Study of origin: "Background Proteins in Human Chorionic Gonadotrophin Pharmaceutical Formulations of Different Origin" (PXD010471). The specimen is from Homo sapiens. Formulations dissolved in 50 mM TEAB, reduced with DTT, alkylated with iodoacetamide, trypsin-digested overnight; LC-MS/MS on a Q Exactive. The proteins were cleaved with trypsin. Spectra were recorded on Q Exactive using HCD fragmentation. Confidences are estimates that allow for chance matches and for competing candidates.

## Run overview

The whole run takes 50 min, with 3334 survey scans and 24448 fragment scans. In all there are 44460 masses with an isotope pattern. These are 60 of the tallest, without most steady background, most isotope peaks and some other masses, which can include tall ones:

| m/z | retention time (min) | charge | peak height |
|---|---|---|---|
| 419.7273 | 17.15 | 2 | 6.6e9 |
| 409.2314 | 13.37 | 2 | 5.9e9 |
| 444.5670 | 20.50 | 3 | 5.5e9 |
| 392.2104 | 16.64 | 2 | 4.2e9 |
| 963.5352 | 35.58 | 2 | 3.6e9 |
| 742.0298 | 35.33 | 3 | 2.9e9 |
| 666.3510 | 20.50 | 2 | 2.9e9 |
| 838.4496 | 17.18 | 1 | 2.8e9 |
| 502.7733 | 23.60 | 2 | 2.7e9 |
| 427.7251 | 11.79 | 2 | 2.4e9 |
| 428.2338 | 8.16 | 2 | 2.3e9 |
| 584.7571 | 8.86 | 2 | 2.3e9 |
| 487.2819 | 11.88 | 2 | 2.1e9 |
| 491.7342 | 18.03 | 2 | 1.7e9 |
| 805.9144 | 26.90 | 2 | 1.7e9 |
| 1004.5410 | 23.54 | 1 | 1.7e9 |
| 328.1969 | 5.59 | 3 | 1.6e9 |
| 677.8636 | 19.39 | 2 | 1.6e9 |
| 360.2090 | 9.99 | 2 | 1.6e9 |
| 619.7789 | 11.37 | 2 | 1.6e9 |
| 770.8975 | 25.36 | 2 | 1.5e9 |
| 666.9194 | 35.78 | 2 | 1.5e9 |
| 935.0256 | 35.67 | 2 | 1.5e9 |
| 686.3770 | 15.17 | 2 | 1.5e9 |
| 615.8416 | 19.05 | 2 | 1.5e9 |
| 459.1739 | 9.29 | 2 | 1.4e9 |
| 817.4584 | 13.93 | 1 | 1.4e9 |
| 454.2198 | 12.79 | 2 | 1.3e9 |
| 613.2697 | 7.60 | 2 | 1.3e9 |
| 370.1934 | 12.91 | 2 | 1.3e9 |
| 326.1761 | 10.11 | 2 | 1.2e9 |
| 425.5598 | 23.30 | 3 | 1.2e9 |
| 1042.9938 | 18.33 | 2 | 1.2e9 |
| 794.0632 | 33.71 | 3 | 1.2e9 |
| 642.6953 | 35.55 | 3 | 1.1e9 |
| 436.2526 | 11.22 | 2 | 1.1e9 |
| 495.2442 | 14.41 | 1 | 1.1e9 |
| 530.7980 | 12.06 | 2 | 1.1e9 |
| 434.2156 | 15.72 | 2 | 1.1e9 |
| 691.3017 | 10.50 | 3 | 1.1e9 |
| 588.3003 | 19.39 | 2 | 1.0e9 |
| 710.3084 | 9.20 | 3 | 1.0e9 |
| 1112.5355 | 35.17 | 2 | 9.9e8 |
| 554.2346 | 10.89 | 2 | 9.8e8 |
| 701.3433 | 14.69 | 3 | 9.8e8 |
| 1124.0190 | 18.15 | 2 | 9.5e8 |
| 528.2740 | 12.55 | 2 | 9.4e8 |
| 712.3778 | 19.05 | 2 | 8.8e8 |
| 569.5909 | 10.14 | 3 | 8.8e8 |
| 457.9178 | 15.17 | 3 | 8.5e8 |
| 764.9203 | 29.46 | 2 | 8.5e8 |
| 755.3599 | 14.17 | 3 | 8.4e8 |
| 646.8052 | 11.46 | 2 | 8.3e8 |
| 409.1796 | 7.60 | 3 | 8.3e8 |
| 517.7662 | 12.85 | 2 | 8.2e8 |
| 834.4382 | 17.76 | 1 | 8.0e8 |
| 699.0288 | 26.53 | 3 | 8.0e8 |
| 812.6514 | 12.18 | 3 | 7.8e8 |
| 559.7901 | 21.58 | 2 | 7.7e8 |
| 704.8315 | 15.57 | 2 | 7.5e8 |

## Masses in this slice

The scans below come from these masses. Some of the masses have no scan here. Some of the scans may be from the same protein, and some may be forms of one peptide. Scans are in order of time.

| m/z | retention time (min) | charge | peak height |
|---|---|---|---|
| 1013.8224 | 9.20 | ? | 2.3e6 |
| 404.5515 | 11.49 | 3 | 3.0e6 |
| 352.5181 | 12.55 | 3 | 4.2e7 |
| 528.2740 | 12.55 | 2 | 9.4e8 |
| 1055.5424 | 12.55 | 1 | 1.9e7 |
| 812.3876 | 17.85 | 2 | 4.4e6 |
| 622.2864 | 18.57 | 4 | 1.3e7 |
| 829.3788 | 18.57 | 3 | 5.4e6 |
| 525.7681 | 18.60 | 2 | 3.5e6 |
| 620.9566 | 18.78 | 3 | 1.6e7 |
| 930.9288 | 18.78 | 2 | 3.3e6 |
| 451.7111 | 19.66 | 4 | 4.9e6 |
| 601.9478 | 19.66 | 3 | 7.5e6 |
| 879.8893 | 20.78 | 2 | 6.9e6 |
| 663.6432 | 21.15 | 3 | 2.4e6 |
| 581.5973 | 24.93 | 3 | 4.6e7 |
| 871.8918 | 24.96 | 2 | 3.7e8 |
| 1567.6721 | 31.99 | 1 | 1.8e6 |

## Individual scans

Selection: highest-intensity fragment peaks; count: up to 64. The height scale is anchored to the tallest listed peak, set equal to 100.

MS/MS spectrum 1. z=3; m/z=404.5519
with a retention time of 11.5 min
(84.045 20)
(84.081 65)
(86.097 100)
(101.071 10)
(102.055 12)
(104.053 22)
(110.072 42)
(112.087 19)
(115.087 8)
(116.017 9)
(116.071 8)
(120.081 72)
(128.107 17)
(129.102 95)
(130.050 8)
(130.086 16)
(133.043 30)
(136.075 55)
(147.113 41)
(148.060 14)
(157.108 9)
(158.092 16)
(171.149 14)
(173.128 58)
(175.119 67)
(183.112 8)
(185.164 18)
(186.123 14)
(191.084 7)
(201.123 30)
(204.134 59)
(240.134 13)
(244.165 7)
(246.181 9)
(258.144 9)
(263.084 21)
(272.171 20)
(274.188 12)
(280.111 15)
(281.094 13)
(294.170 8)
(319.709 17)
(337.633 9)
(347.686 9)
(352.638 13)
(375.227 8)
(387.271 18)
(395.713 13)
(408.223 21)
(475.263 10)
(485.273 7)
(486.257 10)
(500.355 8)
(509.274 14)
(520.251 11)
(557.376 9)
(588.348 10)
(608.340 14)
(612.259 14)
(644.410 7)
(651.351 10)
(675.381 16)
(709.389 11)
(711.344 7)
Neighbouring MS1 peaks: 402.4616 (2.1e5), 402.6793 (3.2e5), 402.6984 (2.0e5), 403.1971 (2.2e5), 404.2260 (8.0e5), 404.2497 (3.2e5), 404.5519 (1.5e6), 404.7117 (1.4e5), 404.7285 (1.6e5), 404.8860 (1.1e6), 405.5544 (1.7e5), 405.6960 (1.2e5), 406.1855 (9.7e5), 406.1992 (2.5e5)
Peak assignments: 175.119 [y1 +R], 274.188 [y2 +V], 387.271 [y3 +L], 500.355 [y4 +L], 557.376 [y5 +G], 644.410 [y6 +S], 294.170 [b2 +RH], 157.108 [y1-H2O], 158.092 [y1-NH3], 240.134 [int(SGL-H2O)], 258.144 [int(SGL)], 86.097 [imm L/I], 110.072 [imm H], 112.087 [imm R-NH3], 133.043 [imm C(cam)]
ID: RHC[Carbamidomethyl]NSGLLVR
Chance of being right: 98%
Protein: CD27 antigen (CD27, P26842)

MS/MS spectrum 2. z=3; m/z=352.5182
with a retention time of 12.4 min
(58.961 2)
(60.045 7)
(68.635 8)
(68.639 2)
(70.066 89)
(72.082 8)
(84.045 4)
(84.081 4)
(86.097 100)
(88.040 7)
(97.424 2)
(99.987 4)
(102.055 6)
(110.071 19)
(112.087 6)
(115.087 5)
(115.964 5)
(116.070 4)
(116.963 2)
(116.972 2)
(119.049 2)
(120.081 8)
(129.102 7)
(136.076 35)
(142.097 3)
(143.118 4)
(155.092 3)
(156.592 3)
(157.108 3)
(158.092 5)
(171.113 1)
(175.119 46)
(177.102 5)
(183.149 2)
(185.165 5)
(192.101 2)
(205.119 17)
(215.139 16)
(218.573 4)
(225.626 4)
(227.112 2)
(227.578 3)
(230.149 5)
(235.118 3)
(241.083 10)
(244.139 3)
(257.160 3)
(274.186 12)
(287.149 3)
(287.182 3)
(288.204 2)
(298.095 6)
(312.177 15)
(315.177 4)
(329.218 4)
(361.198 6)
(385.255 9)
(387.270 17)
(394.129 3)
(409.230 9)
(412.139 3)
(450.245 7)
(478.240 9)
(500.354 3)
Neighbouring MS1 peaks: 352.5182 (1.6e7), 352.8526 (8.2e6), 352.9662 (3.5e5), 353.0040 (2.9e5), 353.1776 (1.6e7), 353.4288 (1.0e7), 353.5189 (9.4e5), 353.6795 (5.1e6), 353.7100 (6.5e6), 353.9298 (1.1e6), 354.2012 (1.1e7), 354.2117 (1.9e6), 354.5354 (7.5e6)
Compared with scan 1, the neutral mass is about 156.10 Da lighter. Shared peaks include scan 1's y1, y2, y3 and y4.
Peak assignments: 175.119 [y1 +R], 274.186 [y2 +V], 387.270 [y3 +L], 500.354 [y4 +L], 298.095 [b2 +HC[Carbamidomethyl]], 412.139 [b3 +N], 157.108 [y1-H2O], 158.092 [y1-NH3], 257.160 [y2-NH3], 394.129 [b3-H2O], 241.083 [b4-H2O++], 60.045 [imm S], 72.082 [imm V], 86.097 [imm L/I], 110.071 [imm H], 112.087 [imm R-NH3]
ID: HC[Carbamidomethyl]NSGLLVR
Chance of being right: 99%
Protein: CD27 antigen (CD27, P26842)

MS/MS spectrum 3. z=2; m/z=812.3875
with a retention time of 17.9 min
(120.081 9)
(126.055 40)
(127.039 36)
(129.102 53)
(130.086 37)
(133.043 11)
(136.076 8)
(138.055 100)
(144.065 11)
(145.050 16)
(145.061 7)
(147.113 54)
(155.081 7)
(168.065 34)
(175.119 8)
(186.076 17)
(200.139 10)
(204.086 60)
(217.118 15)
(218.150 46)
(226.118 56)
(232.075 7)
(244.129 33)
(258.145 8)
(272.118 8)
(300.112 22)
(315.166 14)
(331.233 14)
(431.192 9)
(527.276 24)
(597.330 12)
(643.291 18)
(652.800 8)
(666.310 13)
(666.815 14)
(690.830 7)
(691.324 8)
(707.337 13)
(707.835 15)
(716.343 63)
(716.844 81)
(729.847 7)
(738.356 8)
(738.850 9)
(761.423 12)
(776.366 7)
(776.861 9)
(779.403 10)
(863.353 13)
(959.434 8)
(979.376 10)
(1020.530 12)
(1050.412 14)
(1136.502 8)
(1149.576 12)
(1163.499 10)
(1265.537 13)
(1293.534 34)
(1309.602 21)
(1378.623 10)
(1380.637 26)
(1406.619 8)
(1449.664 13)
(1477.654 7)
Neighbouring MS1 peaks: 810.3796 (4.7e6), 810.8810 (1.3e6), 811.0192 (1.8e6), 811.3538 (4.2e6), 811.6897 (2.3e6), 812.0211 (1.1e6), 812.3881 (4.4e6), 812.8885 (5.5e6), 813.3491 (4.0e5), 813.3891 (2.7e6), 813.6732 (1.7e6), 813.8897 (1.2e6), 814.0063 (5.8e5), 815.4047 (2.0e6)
Peak assignments: 147.113 [y1 +K], 218.150 [y2 +A], 331.233 [y3 +L], 761.423 [y7], 258.145 [b3 +SVA], 863.353 [b7], 1293.534 [b11], 1406.619 [b12 +L], 1477.654 [b13 +A], 129.102 [y1-H2O], 130.086 [y1-NH3], 200.139 [y2-H2O], 1265.537 [a11], 1378.623 [a12], 1449.664 [a13], 120.081 [imm F], 133.043 [imm C(cam)]
ID: SVAC[Carbamidomethyl]EC[Carbamidomethyl]RPGFELAK
Chance of being right: 70%
Close rivals: another sequence or form 30%
Protein: Signal peptide, CUB and EGF-like domain-containing protein 2 (SCUBE2, Q9NQ36), if the peptide is right

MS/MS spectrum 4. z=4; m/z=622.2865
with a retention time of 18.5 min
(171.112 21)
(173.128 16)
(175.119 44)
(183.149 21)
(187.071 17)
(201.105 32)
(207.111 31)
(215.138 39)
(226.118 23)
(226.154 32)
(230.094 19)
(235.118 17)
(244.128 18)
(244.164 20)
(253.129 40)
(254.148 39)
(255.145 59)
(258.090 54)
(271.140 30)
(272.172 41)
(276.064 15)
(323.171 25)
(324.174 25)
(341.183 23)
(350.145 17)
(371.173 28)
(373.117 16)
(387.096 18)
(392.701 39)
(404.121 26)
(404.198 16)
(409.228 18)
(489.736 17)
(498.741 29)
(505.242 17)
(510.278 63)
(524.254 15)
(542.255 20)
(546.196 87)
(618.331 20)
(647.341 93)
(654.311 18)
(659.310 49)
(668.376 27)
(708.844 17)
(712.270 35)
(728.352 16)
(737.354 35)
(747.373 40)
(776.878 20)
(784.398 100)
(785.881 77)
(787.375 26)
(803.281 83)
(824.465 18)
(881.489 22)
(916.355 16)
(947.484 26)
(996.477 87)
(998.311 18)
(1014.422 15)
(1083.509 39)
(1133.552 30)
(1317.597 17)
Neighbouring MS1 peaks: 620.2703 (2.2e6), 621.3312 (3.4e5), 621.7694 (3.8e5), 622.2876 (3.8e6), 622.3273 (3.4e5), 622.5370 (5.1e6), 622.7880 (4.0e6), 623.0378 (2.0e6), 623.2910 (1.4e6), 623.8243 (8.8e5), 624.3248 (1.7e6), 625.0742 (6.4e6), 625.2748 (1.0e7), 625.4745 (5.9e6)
Peak assignments: 253.129 [y2 +PH], 409.228 [y3 +R], 510.278 [y4 +T], 647.341 [y5 +H], 324.174 [y5++], 784.398 [y6 +H], 392.701 [y6++], 996.477 [y8 +PD], 498.741 [y8++], 1083.509 [y9 +S], 542.255 [y9++], 1317.597 [y11 +SF], 659.310 [y11++], 708.844 [y12++ +V], 737.354 [y13++ +G], 785.881 [y14++ +P], 524.254 [y14+++], 271.140 [b3 +AAQ], 546.196 [b5 +C[Carbamidomethyl]D], 803.281 [b7 +PC[Carbamidomethyl]], 916.355 [b8 +I], 235.118 [y2-H2O], 489.736 [y8-H2O++], 728.352 [y13-H2O++], 776.878 [y14-H2O++], 226.118 [int(GVS-H2O)], 230.094 [int(PC[Carbamidomethyl]-CO)], 244.128 [int(GVS)], 254.148 [int(PGV)], 258.090 [int(PC[Carbamidomethyl])], 276.064 [int(C[Carbamidomethyl]D)], 341.183 [int(PGVS)], 350.145 [int(PDH)], 371.173 [int(PC[Carbamidomethyl]I)], 373.117 [int(C[Carbamidomethyl]DP)], 404.121 [int(QC[Carbamidomethyl]D)]
ID: AAQC[Carbamidomethyl]DPC[Carbamidomethyl]IPGVSFSPDHHTRPH
Chance of being right: 99%
Protein: CD27 antigen (CD27, P26842)

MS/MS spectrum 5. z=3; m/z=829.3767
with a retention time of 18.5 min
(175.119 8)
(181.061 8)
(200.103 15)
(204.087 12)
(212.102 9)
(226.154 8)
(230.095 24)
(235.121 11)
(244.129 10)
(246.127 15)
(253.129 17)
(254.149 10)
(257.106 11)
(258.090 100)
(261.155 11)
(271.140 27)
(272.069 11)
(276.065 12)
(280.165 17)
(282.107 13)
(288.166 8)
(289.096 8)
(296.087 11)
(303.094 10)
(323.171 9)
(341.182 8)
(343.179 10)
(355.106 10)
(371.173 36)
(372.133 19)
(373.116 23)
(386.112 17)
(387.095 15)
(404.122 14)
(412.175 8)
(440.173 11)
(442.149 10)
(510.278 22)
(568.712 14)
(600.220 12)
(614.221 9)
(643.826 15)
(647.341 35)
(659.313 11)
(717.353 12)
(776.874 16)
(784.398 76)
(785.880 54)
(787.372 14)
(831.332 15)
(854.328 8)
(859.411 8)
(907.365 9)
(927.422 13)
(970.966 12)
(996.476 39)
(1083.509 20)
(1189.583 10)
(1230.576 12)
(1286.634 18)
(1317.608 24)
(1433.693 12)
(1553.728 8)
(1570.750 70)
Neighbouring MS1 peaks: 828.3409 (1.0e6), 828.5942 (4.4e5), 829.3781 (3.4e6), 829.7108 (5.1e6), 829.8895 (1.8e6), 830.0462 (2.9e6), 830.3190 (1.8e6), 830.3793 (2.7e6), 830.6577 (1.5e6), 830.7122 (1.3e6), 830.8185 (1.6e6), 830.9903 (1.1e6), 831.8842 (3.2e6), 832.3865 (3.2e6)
Same neutral mass as scan 4, in a different charge state and at about the same time. Shared peaks include that scan's y4, y5, y6, y8, y9, y11, y11++ and y14++.
Peak assignments: 253.129 [y2 +PH], 510.278 [y4 +TR], 647.341 [y5 +H], 784.398 [y6 +H], 996.476 [y8 +PD], 1083.509 [y9 +S], 1230.576 [y10 +F], 1317.608 [y11 +S], 659.313 [y11++], 1570.750 [y14 +PGV], 785.880 [y14++], 970.966 [y17++ +PC[Carbamidomethyl]I], 271.140 [b3 +AAQ], 235.121 [y2-H2O], 1553.728 [y14-NH3], 776.874 [y14-H2O++], 244.129 [int(GVS)], 254.149 [int(PGV)], 341.182 [int(PGVS)], 371.173 [int(PC[Carbamidomethyl]I)], 373.116 [int(C[Carbamidomethyl]DP)], 404.122 [int(QC[Carbamidomethyl]D)]
ID: AAQC[Carbamidomethyl]DPC[Carbamidomethyl]IPGVSFSPDHHTRPH
Chance of being right: 99%
Protein: CD27 antigen (CD27, P26842)

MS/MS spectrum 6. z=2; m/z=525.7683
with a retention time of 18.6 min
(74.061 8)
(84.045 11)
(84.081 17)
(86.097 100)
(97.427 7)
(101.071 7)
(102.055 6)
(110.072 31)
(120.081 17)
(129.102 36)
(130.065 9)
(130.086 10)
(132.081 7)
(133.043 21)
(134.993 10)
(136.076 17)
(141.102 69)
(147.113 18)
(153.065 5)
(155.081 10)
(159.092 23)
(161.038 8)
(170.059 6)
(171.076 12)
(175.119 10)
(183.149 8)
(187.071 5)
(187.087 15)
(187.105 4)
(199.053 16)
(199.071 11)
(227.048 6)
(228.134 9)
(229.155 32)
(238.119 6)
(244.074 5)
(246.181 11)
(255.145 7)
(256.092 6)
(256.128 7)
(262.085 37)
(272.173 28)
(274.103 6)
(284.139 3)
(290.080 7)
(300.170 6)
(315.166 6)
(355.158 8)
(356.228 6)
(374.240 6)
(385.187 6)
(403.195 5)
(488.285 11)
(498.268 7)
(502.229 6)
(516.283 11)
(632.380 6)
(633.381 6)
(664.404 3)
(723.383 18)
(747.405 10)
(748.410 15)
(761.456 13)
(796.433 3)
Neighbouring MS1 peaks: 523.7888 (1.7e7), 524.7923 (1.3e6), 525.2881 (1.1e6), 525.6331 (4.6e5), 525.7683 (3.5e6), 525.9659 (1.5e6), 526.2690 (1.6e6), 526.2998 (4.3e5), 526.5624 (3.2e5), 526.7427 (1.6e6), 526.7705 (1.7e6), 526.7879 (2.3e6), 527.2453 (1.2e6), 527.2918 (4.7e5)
Peak assignments: 147.113 [y1 +K], 246.181 [y2 +V], 664.404 [y6], 761.456 [y7 +P], 290.080 [b2 +C[Carbamidomethyl]E], 129.102 [y1-H2O], 130.086 [y1-NH3], 229.155 [y2-NH3], 133.043 [a1], 262.085 [a2], 238.119 [int(PGT-H2O)], 256.128 [int(PGT)], 403.195 [int(PGTF)], 516.283 [int(PGTFL)], 74.061 [imm T], 84.045 [imm E-H2O], 84.081 [imm K-NH3], 86.097 [imm L/I], 102.055 [imm E], 120.081 [imm F]
ID: C[Carbamidomethyl]EPGTFLVK
Chance of being right: 55%
Close rivals: another sequence or form 45%
Protein: CD27 antigen (CD27, P26842), if the peptide is right

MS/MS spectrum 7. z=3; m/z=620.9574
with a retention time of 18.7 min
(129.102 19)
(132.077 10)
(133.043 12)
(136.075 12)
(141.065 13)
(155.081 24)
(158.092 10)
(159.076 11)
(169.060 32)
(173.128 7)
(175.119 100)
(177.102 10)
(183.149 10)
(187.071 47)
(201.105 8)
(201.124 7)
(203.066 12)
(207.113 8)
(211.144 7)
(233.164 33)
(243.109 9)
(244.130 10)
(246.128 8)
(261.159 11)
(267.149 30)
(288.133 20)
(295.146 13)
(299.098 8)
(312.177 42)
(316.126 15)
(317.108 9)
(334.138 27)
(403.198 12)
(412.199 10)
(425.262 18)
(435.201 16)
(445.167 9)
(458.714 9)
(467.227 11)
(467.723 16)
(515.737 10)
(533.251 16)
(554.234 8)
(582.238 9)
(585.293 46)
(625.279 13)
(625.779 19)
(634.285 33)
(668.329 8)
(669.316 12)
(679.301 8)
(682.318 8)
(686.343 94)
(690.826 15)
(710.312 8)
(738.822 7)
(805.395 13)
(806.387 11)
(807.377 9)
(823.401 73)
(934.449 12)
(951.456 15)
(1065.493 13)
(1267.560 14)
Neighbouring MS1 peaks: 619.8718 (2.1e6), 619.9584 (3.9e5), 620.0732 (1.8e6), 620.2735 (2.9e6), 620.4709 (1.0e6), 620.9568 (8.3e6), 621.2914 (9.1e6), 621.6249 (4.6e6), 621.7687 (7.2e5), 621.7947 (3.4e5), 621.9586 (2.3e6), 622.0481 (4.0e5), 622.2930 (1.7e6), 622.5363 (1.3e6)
Peak assignments: 175.119 [y1 +R], 312.177 [y2 +H], 425.262 [y3 +I], 585.293 [y4 +C[Carbamidomethyl]], 686.343 [y5 +T], 823.401 [y6 +H], 412.199 [y6++], 951.456 [y7 +Q], 1065.493 [y8 +N], 533.251 [y8++], 1267.560 [y10 +SD], 634.285 [y10++], 690.826 [y11++ +L], 187.071 [b2 +EG], 334.138 [b3 +F], 158.092 [y1-NH3], 295.146 [y2-NH3], 668.329 [y5-H2O], 669.316 [y5-NH3], 805.395 [y6-H2O], 403.198 [y6-H2O++], 467.227 [y7-H2O++], 467.723 [y7-NH3++], 625.279 [y10-H2O++], 682.318 [y11-NH3++], 169.060 [b2-H2O], 316.126 [b3-H2O], 159.076 [a2], 173.128 [int(LS-CO)], 201.124 [int(LS)], 203.066 [int(SD)], 233.164 [int(FL-CO)], 243.109 [int(NQ)], 261.159 [int(FL)], 299.098 [int(SDN-H2O)], 317.108 [int(SDN)], 445.167 [int(SDNQ)], 133.043 [imm C(cam)], 625.779 [y10-H2O++ isotope]
ID: EGFFLSDNQHTC[Carbamidomethyl]IHR
Chance of being right: 99%
Protein: Signal peptide, CUB and EGF-like domain-containing protein 2 (SCUBE2, Q9NQ36)

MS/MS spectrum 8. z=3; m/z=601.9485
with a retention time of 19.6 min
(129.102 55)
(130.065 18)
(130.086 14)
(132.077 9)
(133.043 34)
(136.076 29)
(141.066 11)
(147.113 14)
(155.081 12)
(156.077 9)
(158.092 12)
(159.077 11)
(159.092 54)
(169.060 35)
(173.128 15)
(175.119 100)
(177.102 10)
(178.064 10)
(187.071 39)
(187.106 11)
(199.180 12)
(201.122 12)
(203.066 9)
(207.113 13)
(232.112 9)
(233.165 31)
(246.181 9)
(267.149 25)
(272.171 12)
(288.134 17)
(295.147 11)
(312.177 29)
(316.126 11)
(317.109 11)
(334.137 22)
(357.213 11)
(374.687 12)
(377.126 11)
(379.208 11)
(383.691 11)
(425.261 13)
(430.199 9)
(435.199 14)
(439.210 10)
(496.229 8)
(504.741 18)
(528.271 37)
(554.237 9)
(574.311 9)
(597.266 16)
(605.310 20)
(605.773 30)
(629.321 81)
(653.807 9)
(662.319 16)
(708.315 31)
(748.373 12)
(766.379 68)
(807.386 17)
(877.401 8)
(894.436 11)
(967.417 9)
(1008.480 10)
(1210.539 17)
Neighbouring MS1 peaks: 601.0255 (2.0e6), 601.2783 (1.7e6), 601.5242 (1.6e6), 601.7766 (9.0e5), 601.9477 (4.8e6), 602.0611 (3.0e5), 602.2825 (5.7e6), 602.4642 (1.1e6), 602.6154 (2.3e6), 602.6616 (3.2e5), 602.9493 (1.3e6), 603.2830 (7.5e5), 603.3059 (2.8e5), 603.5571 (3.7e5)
Against scan 7, this peptide measures about 57.03 Da lighter. The peaks in common include scan 7's b2, b3, y1, y2 and y3. Moved by the same mass, divided by the ion's charge: that scan's y4 to 528.271, y5 to 629.321, y6 to 766.379, y6++ to 383.691, y7 to 894.436.
Peak assignments: 175.119 [y1 +R], 312.177 [y2 +H], 425.261 [y3 +I], 528.271 [y4 +C], 629.321 [y5 +T], 766.379 [y6 +H], 383.691 [y6++], 894.436 [y7 +Q], 1008.480 [y8 +N], 504.741 [y8++], 1210.539 [y10 +SD], 605.773 [y10++], 662.319 [y11++ +L], 187.071 [b2 +EG], 334.137 [b3 +F], 158.092 [y1-NH3], 295.147 [y2-NH3], 748.373 [y6-H2O], 374.687 [y6-H2O++], 877.401 [y7-NH3], 439.210 [y7-NH3++], 496.229 [y8-NH3++], 597.266 [y10-NH3++], 653.807 [y11-NH3++], 169.060 [b2-H2O], 316.126 [b3-H2O], 159.077 [a2], 173.128 [int(LS-CO)], 201.122 [int(LS)], 203.066 [int(SD)], 317.109 [int(SDN)]
ID: EGFFLSDNQHTCIHR
Chance of being right: 99%
Protein: Signal peptide, CUB and EGF-like domain-containing protein 2 (SCUBE2, Q9NQ36)

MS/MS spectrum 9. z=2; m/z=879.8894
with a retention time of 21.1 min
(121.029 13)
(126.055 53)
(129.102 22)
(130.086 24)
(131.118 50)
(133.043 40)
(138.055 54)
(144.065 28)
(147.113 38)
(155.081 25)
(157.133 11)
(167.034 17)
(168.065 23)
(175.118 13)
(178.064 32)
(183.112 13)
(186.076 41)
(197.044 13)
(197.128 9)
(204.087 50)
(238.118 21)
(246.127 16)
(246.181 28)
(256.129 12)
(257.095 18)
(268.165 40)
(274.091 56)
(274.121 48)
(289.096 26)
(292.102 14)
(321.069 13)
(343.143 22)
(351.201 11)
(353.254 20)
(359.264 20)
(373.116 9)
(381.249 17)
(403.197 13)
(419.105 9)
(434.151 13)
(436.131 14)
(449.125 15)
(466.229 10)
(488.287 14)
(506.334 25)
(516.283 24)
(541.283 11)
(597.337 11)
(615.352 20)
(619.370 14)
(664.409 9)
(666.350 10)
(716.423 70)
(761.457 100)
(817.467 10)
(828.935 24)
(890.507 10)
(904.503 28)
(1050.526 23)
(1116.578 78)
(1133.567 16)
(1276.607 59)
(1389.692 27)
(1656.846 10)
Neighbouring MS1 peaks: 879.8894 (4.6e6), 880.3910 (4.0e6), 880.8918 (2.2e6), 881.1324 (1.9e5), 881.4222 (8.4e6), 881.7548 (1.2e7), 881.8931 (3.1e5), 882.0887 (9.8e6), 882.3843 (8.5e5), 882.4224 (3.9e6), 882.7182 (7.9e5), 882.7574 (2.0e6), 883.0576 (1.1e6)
Peak assignments: 147.113 [y1 +K], 246.181 [y2 +V], 359.264 [y3 +L], 506.334 [y4 +F], 761.457 [y7 +PGT], 1050.526 [y9 +C[Carbamidomethyl]E], 274.121 [b2 +LC[Carbamidomethyl]], 434.151 [b3 +C[Carbamidomethyl]], 129.102 [y1-H2O], 130.086 [y1-NH3], 1133.567 [y10-CH4SO], 246.127 [a2], 238.118 [int(PGT-H2O)], 256.129 [int(PGT)], 403.197 [int(PGTF)], 436.131 [int(C[Carbamidomethyl]QM[Oxidation])], 449.125 [int(C[Carbamidomethyl]C[Carbamidomethyl]Q)], 516.283 [int(PGTFL)], 615.352 [int(PGTFLV)], 133.043 [imm C(cam)]
ID: LC[Carbamidomethyl]C[Carbamidomethyl]QM[Oxidation]C[Carbamidomethyl]EPGTFLVK
Chance of being right: 99%
Protein: CD27 antigen (CD27, P26842)

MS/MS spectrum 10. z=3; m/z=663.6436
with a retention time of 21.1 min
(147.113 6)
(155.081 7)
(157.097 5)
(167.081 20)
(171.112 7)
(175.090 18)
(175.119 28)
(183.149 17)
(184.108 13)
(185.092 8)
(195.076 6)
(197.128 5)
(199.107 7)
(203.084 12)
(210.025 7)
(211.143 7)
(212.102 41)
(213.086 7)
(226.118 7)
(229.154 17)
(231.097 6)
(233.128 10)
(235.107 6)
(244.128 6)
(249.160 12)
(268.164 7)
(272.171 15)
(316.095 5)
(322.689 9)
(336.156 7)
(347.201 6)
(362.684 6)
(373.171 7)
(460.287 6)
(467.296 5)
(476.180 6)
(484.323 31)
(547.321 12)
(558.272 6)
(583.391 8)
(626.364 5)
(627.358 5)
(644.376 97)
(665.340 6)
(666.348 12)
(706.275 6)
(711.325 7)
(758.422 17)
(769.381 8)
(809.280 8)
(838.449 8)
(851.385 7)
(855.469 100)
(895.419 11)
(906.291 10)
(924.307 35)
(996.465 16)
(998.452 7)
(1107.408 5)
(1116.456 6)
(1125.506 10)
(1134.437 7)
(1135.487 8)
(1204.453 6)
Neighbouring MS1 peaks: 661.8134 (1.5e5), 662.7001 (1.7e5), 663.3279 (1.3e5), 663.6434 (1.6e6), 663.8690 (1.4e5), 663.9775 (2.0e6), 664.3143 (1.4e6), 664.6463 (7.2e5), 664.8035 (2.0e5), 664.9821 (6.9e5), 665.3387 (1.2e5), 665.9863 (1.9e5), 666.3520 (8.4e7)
Peak assignments: 175.119 [y1 +R], 347.201 [y3 +TA], 460.287 [y4 +L], 547.321 [y5 +S], 644.376 [y6 +P], 322.689 [y6++], 758.422 [y7 +N], 855.469 [y8 +P], 244.128 [b2 +DK], 373.171 [b3 +E], 476.180 [b4 +C], 706.275 [b6 +TE], 809.280 [b7 +C], 924.307 [b8 +D], 1134.437 [b10 +PL], 626.364 [y6-H2O], 838.449 [y8-NH3], 226.118 [b2-H2O], 906.291 [b8-H2O], 157.097 [int(PS-CO)], 167.081 [int(PS-H2O)], 183.149 [int(PL-CO)], 184.108 [int(PN-CO)], 185.092 [int(PS)], 211.143 [int(PL)], 212.102 [int(PN)], 213.086 [int(DP)], 231.097 [int(TE)], 316.095 [int(CDP)]
ID: DKECTECDPLPNPSLTAR
Chance of being right: 99%
Protein: CD27 antigen (CD27, P26842)

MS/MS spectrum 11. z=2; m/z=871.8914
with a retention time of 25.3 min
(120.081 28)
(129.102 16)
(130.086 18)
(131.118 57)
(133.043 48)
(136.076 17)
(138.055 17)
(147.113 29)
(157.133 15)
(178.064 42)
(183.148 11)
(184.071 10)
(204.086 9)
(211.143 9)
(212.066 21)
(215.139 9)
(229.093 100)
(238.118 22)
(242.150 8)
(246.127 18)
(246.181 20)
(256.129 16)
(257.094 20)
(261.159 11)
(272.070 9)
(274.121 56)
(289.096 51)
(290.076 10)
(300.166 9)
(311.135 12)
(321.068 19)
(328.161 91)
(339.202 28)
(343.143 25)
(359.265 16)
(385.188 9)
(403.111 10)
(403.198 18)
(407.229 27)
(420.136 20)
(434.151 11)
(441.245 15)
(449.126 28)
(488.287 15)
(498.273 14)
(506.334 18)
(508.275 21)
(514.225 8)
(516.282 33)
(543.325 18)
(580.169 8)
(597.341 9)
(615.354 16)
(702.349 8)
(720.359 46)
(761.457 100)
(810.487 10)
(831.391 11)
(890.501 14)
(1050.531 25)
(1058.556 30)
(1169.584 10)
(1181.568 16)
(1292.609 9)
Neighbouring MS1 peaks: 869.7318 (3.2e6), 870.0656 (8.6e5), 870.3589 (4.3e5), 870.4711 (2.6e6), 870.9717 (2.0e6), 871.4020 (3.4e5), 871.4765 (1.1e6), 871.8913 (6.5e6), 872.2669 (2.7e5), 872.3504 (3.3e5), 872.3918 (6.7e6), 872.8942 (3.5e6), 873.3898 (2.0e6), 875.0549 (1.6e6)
Relative to scan 9, the neutral mass is about 16.00 Da lighter. The peaks in common include that scan's b2, b3, y1, y2, y3, y4, y7 and y9.
Peak assignments: 147.113 [y1 +K], 246.181 [y2 +V], 359.265 [y3 +L], 506.334 [y4 +F], 761.457 [y7 +PGT], 890.501 [y8 +E], 1050.531 [y9 +C[Carbamidomethyl]], 1181.568 [y10 +M], 274.121 [b2 +LC[Carbamidomethyl]], 434.151 [b3 +C[Carbamidomethyl]], 129.102 [y1-H2O], 130.086 [y1-NH3], 1292.609 [y11-NH3], 246.127 [a2], 238.118 [int(PGT-H2O)], 256.129 [int(PGT)], 403.198 [int(PGTF)], 420.136 [int(C[Carbamidomethyl]QM)], 449.126 [int(C[Carbamidomethyl]C[Carbamidomethyl]Q)], 516.282 [int(PGTFL)], 580.169 [int(C[Carbamidomethyl]C[Carbamidomethyl]QM)], 615.354 [int(PGTFLV)], 120.081 [imm F], 133.043 [imm C(cam)]
ID: LC[Carbamidomethyl]C[Carbamidomethyl]QMC[Carbamidomethyl]EPGTFLVK
Chance of being right: 99%
Protein: CD27 antigen (CD27, P26842)

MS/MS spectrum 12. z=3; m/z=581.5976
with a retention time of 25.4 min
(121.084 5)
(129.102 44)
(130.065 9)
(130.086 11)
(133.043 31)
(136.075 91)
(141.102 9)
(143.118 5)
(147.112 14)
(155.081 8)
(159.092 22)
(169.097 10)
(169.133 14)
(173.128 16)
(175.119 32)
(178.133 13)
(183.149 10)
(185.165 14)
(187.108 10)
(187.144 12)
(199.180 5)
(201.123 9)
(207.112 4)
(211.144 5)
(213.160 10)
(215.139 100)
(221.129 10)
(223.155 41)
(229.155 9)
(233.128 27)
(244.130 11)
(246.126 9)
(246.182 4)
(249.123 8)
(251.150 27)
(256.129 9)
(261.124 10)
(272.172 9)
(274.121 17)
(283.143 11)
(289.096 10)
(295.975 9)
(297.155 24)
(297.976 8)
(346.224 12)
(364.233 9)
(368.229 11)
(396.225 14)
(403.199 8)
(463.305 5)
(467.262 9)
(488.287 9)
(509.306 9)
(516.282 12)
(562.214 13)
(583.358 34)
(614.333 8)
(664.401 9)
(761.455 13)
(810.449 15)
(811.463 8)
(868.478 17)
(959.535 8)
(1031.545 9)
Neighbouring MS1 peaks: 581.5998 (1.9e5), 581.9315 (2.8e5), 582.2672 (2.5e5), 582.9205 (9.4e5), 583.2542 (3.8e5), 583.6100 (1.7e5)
The same neutral mass as scan 11, in a different charge state and at about the same time. Shared peaks include scan 11's b2, y1, y2 and y7.
Peak assignments: 147.112 [y1 +K], 246.182 [y2 +V], 664.401 [y6], 761.455 [y7 +P], 274.121 [b2 +LC[Carbamidomethyl]], 562.214 [b4 +C[Carbamidomethyl]Q], 129.102 [y1-H2O], 130.086 [y1-NH3], 229.155 [y2-NH3], 246.126 [a2], 133.043 [imm C(cam)]
ID: LC[Carbamidomethyl]C[Carbamidomethyl]QMC[Carbamidomethyl]EPGTFLVK
Chance of being right: 90%
Protein: CD27 antigen (CD27, P26842)

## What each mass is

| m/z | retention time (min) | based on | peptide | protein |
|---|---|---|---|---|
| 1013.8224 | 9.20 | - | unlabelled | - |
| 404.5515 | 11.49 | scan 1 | RHC[Carbamidomethyl]NSGLLVR | CD27 |
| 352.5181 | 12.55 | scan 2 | HC[Carbamidomethyl]NSGLLVR | CD27 |
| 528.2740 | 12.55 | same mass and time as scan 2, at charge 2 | HC[Carbamidomethyl]NSGLLVR | CD27 |
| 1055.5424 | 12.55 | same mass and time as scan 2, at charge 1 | HC[Carbamidomethyl]NSGLLVR | CD27 |
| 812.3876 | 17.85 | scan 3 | SVAC[Carbamidomethyl]EC[Carbamidomethyl]RPGFELAK (uncertain) | SCUBE2, if the peptide is right |
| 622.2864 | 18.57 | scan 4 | AAQC[Carbamidomethyl]DPC[Carbamidomethyl]IPGVSFSPDHHTRPH | CD27 |
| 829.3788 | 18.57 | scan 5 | AAQC[Carbamidomethyl]DPC[Carbamidomethyl]IPGVSFSPDHHTRPH | CD27 |
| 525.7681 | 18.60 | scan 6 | C[Carbamidomethyl]EPGTFLVK (uncertain) | CD27, if the peptide is right |
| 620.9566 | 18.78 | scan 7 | EGFFLSDNQHTC[Carbamidomethyl]IHR | SCUBE2 |
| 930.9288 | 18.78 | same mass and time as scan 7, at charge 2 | EGFFLSDNQHTC[Carbamidomethyl]IHR | SCUBE2 |
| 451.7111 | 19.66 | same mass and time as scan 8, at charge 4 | EGFFLSDNQHTCIHR | SCUBE2 |
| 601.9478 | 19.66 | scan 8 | EGFFLSDNQHTCIHR | SCUBE2 |
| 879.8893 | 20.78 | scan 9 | LC[Carbamidomethyl]C[Carbamidomethyl]QM[Oxidation]C[Carbamidomethyl]EPGTFLVK | CD27 |
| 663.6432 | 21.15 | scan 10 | DKECTECDPLPNPSLTAR | CD27 |
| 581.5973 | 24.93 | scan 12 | LC[Carbamidomethyl]C[Carbamidomethyl]QMC[Carbamidomethyl]EPGTFLVK | CD27 |
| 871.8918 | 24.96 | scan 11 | LC[Carbamidomethyl]C[Carbamidomethyl]QMC[Carbamidomethyl]EPGTFLVK | CD27 |
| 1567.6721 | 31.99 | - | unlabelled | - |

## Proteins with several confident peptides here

- Scans 1, 2, 4, 5, 9, 10, 11 and 12: 5 peptides of CD27 antigen (CD27, P26842). These scans cover residues 38-51, 59-80, 85-94 and 114-131 of its 260 residues. Scan 6 may belong here too.